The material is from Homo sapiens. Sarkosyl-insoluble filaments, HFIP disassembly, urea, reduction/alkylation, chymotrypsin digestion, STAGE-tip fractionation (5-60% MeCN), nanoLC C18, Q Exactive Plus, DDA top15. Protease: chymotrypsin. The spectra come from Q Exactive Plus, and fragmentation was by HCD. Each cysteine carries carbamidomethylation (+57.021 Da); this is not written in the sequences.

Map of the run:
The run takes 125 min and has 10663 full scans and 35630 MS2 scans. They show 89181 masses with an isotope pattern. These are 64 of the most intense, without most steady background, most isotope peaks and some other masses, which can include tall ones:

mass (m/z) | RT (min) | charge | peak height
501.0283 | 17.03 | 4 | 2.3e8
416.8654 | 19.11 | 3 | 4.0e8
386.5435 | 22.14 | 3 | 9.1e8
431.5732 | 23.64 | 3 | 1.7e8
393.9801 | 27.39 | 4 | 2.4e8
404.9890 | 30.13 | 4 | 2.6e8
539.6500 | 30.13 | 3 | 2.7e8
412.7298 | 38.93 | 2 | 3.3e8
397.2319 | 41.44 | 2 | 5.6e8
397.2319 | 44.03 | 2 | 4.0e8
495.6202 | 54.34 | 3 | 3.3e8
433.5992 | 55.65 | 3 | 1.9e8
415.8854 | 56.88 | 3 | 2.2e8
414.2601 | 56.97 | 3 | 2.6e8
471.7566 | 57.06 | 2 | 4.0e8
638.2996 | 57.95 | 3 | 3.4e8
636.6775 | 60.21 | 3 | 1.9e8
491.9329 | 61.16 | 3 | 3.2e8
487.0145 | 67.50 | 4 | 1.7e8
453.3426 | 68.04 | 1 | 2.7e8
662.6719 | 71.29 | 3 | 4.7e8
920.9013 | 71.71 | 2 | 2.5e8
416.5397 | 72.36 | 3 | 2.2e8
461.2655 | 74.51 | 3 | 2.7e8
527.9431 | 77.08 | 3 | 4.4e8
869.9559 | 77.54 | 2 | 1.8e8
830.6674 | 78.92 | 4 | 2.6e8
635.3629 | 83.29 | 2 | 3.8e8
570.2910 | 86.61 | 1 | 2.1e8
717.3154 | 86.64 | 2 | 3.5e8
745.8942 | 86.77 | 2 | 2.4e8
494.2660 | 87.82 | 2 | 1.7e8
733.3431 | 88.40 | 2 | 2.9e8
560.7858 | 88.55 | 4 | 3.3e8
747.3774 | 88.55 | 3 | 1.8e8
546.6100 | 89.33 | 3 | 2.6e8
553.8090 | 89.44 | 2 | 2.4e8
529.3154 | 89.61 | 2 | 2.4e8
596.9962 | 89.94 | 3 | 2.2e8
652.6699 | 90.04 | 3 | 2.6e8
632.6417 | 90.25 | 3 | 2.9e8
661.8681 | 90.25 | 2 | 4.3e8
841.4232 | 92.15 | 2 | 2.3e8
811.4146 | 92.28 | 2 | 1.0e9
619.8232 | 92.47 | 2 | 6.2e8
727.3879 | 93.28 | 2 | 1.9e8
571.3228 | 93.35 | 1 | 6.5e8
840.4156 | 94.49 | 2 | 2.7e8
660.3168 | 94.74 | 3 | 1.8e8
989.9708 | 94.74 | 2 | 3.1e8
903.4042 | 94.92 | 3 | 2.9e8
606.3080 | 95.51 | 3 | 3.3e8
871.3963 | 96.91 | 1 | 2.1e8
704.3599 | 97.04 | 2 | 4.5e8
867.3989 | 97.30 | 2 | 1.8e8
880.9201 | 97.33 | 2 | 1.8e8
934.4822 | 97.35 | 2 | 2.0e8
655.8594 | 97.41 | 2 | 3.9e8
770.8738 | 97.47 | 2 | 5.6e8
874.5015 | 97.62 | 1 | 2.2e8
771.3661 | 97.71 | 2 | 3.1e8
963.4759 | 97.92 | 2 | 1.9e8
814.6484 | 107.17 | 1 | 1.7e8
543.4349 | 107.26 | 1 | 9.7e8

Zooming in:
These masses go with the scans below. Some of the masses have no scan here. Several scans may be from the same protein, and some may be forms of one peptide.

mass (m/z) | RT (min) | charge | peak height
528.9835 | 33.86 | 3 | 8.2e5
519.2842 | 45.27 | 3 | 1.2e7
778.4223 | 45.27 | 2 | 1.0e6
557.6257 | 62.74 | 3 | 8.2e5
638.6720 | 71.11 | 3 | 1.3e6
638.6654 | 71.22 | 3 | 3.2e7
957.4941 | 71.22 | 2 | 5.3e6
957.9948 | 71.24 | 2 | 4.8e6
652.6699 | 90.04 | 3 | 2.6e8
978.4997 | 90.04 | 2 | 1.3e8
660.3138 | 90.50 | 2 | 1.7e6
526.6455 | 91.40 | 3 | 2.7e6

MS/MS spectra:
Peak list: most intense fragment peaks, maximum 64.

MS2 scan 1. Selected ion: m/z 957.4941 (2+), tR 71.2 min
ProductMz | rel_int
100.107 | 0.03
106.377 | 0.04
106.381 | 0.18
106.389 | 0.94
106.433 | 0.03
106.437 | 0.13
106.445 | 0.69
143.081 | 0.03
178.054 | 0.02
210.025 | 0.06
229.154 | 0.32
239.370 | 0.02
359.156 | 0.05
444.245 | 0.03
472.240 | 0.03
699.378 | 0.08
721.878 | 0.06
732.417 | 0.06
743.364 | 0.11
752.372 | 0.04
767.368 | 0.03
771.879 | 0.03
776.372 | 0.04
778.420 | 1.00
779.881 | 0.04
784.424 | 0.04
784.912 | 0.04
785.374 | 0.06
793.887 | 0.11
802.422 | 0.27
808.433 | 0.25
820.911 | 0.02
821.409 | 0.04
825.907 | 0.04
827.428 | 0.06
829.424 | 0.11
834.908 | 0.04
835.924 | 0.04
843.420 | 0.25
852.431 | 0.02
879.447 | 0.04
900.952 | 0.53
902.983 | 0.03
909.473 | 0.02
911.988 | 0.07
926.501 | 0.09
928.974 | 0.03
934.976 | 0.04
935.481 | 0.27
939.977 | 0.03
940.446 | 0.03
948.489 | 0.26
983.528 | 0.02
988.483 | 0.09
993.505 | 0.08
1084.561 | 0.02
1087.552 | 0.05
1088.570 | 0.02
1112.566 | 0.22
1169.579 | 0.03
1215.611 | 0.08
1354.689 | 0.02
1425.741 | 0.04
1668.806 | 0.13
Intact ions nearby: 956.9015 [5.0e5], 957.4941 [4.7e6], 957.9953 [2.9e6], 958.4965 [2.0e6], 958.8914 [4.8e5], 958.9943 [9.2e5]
Candidate: AATDIARQVGEGCRTVPL [99%]
Peaks accounted for:
mz,ion
143.081,b2
229.154,y2
359.156,b4
444.245,a5
472.240,b5
699.378,b7
721.878,y13 2+
743.364,b14 2+
778.420,y14 2+
785.374,b15-NH3 2+
793.887,b15 2+
802.422,y7
827.428,b8
834.908,b16-NH3 2+
843.420,b16 2+
909.473,b9-NH3
926.501,b9
948.489,precursor-H2O 2+
983.528,b10
988.483,y9
1087.552,y10
1112.566,b11
1169.579,b12
1215.611,y11
1354.689,y12-NH3
1668.806,b16-NH3

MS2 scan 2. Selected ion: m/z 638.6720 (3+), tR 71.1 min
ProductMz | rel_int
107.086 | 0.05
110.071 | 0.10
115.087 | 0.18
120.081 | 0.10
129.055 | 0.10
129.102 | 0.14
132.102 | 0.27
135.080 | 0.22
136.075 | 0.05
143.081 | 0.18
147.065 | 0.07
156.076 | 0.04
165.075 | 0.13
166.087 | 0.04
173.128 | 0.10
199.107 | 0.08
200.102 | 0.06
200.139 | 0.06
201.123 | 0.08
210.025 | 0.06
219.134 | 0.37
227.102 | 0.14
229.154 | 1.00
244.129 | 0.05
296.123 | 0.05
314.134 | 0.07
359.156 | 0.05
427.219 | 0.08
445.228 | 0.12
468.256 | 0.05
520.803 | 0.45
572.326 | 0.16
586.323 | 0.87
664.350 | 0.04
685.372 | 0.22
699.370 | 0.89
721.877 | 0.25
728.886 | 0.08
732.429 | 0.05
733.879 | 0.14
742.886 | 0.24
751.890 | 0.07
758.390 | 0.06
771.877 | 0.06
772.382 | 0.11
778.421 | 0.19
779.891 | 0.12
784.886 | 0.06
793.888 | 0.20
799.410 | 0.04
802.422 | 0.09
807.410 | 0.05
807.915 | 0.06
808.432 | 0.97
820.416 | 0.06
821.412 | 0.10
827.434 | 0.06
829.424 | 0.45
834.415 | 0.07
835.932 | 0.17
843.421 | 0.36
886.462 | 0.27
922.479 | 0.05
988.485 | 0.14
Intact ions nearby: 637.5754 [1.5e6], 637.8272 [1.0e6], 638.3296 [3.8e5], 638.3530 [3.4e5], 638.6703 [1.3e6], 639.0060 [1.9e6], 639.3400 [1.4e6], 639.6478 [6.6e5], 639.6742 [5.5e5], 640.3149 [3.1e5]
The same neutral mass as scan 1, at another charge and at about the same time. The peaks in common include that scan's b8, b15 2+, b16 2+, y2, y7, y9, y13 2+ and y14 2+.
Candidate: AATDIARQVGEGCRTVPL [90%]
Peaks accounted for:
mz,ion
115.087,a2
132.102,y1
143.081,b2
229.154,y2
244.129,b3
359.156,b4
699.370,b7
721.877,y13 2+
778.421,y14 2+
784.886,b15-H2O 2+
793.888,b15 2+
802.422,y7
827.434,b8
834.415,b16-H2O 2+
835.932,y15 2+
843.421,b16 2+
886.462,y16 2+
988.485,y9

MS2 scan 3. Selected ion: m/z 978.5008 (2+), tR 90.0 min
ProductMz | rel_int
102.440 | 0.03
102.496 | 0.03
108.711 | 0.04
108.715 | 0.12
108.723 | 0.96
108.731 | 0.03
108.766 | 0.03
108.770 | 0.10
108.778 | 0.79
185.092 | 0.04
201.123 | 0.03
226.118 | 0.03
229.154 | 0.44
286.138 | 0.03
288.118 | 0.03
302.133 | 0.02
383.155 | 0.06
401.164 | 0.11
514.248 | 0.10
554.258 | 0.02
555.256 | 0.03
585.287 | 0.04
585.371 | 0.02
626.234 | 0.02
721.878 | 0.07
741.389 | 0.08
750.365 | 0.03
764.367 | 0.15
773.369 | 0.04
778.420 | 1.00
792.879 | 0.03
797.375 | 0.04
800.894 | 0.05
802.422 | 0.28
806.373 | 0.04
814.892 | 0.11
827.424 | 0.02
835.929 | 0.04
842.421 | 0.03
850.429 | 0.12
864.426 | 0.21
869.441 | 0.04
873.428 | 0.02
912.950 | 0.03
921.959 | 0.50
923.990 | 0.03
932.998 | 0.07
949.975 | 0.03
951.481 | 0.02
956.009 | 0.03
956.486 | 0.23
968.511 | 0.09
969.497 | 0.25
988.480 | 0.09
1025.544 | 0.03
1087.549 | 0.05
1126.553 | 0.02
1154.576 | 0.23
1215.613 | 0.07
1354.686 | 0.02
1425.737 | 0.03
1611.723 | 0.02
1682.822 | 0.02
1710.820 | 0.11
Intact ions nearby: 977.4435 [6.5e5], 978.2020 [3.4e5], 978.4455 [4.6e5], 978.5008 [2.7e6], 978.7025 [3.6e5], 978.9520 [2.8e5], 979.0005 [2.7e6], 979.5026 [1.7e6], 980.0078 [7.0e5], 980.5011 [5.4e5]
Relative to scan 2, this peptide measures about 41.99 Da heavier. Shared peaks include that scan's y2, y7, y9, y13 2+, y14 2+ and y15 2+. Moved by the same mass, divided by the ion's charge: scan 2's b8 to 869.441, b15 2+ to 814.892, b16 2+ to 864.426.
Candidate: [Acetyl]-AATDIARQVGEGCRTVPL [99%]
Peaks accounted for:
mz,ion
185.092,b2
201.123,TV internal
229.154,y2
286.138,b3
288.118,ATD internal
383.155,b4-H2O
401.164,b4
514.248,b5
585.287,b6
585.371,y5
721.878,y13 2+
741.389,b7
764.367,b14 2+
778.420,y14 2+
802.422,y7
806.373,b15-NH3 2+
814.892,b15 2+
827.424,y15-NH3 2+
835.929,y15 2+
864.426,b16 2+
869.441,b8
912.950,b17 2+
951.481,b9-NH3
968.511,b9
969.497,precursor-H2O 2+
988.480,y9
1025.544,b10
1087.549,y10
1154.576,b11
1215.613,y11
1354.686,y12-NH3
1425.737,y13-NH3
1710.820,b16-NH3

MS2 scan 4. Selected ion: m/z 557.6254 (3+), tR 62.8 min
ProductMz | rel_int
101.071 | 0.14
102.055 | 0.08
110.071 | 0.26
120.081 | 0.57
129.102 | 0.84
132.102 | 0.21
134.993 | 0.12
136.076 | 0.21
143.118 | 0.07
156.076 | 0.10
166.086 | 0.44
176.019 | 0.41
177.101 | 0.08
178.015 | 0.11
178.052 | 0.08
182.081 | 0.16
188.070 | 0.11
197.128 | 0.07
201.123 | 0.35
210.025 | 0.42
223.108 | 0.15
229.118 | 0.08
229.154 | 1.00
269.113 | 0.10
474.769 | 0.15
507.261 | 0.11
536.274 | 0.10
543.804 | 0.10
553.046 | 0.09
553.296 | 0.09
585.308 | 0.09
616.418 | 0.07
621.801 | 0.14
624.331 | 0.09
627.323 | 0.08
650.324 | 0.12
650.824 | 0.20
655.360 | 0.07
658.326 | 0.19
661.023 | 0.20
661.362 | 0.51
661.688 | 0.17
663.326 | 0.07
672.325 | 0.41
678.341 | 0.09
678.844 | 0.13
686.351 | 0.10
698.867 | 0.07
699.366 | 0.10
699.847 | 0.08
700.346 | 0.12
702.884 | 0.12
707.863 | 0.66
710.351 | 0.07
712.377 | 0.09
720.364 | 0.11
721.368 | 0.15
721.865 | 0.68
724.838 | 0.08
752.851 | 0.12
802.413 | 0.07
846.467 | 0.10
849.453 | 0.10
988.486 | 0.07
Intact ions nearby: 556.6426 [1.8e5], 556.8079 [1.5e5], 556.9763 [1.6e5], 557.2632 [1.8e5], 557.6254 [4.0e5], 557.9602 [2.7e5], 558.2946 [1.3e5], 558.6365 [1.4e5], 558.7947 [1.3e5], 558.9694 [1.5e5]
Compared with scan 1, this peptide measures about 243.12 Da lighter. Shared peaks include that scan's y2, y7 and y9. Shifted by that mass, divided by the ion's charge: that scan's b5 to 229.118 (b2 here), b14 2+ to 621.801 (b11 2+ here), b15 2+ to 672.325 (b12 2+ here), b16 2+ to 721.865 (b13 2+ here).
Candidate: DIARQVGEGCRTVPL [99%]
Peaks accounted for:
mz,ion
101.071,imm(Q)
102.055,imm(E)
132.102,y1
201.123,a2
229.118,b2
229.154,y2
621.801,b11 2+
663.326,b12-H2O 2+
672.325,b12 2+
686.351,y12 2+
721.865,b13 2+
802.413,y7
988.486,y9

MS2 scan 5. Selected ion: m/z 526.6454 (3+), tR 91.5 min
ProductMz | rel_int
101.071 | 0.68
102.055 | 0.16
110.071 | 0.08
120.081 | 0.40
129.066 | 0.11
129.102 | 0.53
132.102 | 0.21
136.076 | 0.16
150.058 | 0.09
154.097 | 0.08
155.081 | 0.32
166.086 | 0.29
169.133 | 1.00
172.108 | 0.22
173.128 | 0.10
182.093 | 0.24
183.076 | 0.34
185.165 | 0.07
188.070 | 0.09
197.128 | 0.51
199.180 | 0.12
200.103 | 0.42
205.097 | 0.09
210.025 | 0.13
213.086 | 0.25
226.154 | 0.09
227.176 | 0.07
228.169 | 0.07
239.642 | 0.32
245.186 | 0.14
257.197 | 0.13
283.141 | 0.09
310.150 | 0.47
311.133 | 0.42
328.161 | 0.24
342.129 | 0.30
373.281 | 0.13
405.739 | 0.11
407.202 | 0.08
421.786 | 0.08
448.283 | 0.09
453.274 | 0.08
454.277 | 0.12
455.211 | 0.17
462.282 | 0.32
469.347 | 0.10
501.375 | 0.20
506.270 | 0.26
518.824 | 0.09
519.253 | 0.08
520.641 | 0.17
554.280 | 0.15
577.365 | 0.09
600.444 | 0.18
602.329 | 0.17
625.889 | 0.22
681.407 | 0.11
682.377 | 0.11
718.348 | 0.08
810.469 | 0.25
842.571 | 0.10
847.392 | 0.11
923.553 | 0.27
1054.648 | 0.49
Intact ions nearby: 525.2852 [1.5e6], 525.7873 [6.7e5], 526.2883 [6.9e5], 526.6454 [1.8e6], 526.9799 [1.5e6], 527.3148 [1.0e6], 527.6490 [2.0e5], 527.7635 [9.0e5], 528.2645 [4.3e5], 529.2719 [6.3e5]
Candidate: QAQPVPDEIVKKIL [99%]
Peaks accounted for:
mz,ion
101.071,a1
102.055,imm(E)
132.102,y1
169.133,PV-CO internal
172.108,a2
182.093,b2-H2O
183.076,b2-NH3
197.128,PV internal
200.103,b2
213.086,PD internal
227.176,y2-H2O
228.169,VK internal
245.186,y2
257.197,KK internal
310.150,b3-H2O
311.133,b3-NH3
328.161,b3
342.129,PDE internal
373.281,y3
407.202,b4-H2O
421.786,y7 2+
455.211,PDEI internal
469.347,IVKK internal
501.375,y4
506.270,b5-H2O
518.824,y9-H2O 2+
520.641,precursor-H2O 3+
554.280,PDEIV internal
577.365,y10 2+
600.444,y5
625.889,y11 2+
681.407,y12-NH3 2+
682.377,PDEIVK internal
718.348,b7-H2O
842.571,y7
847.392,b8-H2O
1054.648,y9

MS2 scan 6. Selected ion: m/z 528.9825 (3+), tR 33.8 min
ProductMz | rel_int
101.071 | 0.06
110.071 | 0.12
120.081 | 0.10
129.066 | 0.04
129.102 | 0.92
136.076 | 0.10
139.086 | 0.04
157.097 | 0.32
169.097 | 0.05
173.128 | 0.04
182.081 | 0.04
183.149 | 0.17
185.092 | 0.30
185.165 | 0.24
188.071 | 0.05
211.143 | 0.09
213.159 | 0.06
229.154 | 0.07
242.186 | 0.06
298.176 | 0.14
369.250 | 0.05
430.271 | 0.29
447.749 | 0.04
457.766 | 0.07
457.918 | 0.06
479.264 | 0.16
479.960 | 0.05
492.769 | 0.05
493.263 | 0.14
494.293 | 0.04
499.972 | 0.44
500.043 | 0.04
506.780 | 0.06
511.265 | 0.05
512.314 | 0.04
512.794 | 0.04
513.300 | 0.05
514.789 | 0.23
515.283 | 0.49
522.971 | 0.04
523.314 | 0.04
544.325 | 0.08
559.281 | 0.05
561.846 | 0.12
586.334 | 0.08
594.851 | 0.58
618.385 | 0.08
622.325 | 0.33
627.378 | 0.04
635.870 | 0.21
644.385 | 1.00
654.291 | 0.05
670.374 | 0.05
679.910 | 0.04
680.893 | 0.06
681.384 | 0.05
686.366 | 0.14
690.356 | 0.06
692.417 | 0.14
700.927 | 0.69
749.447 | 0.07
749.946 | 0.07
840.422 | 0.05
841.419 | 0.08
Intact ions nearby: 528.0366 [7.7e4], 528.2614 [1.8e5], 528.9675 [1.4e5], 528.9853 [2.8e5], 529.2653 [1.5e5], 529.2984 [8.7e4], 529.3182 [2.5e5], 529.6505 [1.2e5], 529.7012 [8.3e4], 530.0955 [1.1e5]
Candidate: SPIVTVEPRRRKF [99%]
Peaks accounted for:
mz,ion
120.081,imm(F)
157.097,a2
183.149,PI-CO internal
185.092,b2
185.165,IV-CO internal
211.143,PI internal
213.159,IV internal
298.176,b3
430.271,y6 2+
499.972,y12 3+
544.325,y8 2+
586.334,y9-NH3 2+
594.851,y9 2+
635.870,y10-NH3 2+
644.385,y10 2+
692.417,y11-NH3 2+
700.927,y11 2+
749.447,y12 2+
749.946,y12 2+ iso1

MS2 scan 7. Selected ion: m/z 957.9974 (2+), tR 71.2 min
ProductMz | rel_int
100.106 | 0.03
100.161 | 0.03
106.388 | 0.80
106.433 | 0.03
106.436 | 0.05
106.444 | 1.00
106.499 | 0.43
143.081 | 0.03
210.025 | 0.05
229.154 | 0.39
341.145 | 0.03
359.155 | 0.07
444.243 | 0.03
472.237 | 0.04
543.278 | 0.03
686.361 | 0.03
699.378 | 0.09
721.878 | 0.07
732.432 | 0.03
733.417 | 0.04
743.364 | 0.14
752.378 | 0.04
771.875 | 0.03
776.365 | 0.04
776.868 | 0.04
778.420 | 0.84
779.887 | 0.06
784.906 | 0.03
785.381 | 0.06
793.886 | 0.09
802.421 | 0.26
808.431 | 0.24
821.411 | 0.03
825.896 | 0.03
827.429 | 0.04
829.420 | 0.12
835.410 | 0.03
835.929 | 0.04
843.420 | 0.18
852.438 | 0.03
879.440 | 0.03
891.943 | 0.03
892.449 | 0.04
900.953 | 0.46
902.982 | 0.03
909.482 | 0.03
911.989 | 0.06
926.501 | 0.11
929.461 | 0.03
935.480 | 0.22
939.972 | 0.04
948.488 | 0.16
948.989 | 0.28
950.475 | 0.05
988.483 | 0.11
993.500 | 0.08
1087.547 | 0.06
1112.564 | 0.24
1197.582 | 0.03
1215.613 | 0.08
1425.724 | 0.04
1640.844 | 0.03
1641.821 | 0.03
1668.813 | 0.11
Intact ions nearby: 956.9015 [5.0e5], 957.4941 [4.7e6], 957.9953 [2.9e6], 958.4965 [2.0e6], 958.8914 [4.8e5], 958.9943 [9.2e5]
Candidate: AATDIARQVGEGCRTVPL isolated at M+1 [99%]
Peaks accounted for:
mz,ion
143.081,b2
229.154,y2
341.145,b4-H2O
359.155,b4
444.243,a5
472.237,b5
543.278,b6
686.361,y12 2+
699.378,b7
721.878,y13 2+
743.364,b14 2+
778.420,y14 2+
785.381,b15-NH3 2+
793.886,b15 2+
802.421,y7
827.429,b8
835.929,y15 2+
843.420,b16 2+
891.943,b17 2+
892.449,b17 2+ iso1
909.482,b9-NH3
926.501,b9
948.488,precursor-H2O 2+
948.989,precursor-NH3 2+
988.483,y9
1087.547,y10
1112.564,b11
1215.613,y11
1425.724,y13-NH3
1668.813,b16-NH3

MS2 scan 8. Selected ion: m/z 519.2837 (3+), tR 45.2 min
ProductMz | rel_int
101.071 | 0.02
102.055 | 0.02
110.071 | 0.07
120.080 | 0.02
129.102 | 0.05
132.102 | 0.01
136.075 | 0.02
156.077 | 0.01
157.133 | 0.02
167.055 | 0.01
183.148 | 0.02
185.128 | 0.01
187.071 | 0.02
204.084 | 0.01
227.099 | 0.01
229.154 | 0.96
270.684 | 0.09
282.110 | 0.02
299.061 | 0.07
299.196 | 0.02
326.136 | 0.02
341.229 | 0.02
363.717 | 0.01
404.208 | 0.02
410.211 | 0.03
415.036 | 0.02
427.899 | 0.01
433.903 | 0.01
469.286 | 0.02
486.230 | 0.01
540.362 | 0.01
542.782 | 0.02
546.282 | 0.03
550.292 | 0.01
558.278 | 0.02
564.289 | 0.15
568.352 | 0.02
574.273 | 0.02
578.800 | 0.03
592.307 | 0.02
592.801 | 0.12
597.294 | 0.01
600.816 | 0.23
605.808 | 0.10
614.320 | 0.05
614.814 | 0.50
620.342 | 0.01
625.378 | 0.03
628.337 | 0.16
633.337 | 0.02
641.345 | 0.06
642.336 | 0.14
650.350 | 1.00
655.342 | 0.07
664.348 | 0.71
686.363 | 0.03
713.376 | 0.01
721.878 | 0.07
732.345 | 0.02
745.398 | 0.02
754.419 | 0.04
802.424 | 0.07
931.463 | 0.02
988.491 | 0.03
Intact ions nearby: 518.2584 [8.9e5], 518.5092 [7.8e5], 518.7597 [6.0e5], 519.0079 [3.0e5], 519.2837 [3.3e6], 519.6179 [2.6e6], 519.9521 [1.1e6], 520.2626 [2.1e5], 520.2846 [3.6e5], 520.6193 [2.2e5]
Against scan 4, the neutral mass is about 115.03 Da lighter. Recurring here: that scan's y1, y2, y7, y9 and y12 2+. Moved by the same mass, divided by the ion's charge: that scan's b11 2+ to 564.289 (b10 2+ here), b12 2+ to 614.814 (b11 2+ here), b13 2+ to 664.348 (b12 2+ here).
Candidate: IARQVGEGCRTVPL [99%]
Peaks accounted for:
mz,ion
101.071,imm(Q)
102.055,imm(E)
132.102,y1
157.133,a2
185.128,b2
187.071,GE internal
229.154,y2
341.229,b3
469.286,b4
486.230,y9-NH3 2+
540.362,a5
564.289,b10 2+
568.352,b5
605.808,b11-H2O 2+
614.814,b11 2+
625.378,b6
655.342,b12-H2O 2+
664.348,b12 2+
686.363,y12 2+
721.878,y13 2+
745.398,y6
754.419,b7
802.424,y7
931.463,y8
988.491,y9

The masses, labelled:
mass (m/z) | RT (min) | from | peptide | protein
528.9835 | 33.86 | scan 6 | SPIVTVEPRRRKF | ANK3 (or a close relative)
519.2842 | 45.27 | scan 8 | IARQVGEGCRTVPL | SEPTIN6
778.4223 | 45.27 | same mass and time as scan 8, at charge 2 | IARQVGEGCRTVPL | SEPTIN6
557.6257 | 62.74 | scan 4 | DIARQVGEGCRTVPL | SEPTIN6
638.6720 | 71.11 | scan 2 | AATDIARQVGEGCRTVPL | SEPTIN6
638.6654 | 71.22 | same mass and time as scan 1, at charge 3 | AATDIARQVGEGCRTVPL | SEPTIN6
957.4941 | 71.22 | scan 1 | AATDIARQVGEGCRTVPL | SEPTIN6
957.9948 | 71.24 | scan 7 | AATDIARQVGEGCRTVPL isolated at M+1 | SEPTIN6
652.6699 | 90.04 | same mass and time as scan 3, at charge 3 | [Acetyl]-AATDIARQVGEGCRTVPL | SEPTIN6
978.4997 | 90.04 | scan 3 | [Acetyl]-AATDIARQVGEGCRTVPL | SEPTIN6
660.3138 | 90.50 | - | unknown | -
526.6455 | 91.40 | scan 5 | QAQPVPDEIVKKIL | ANK3

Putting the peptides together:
- Scans 1, 2, 3, 4, 7 and 8: 3 peptides of Septin-6 (SEPTIN6, Q14141). These scans cover residues 2-19 of its 434 residues.
- Scans 5 and 6: 2 peptides of Ankyrin-3 (ANK3, Q12955). These scans cover residues 1180-1193 and 1200-1212 of its 4377 residues. 1 of the peptides could also come from a close relative.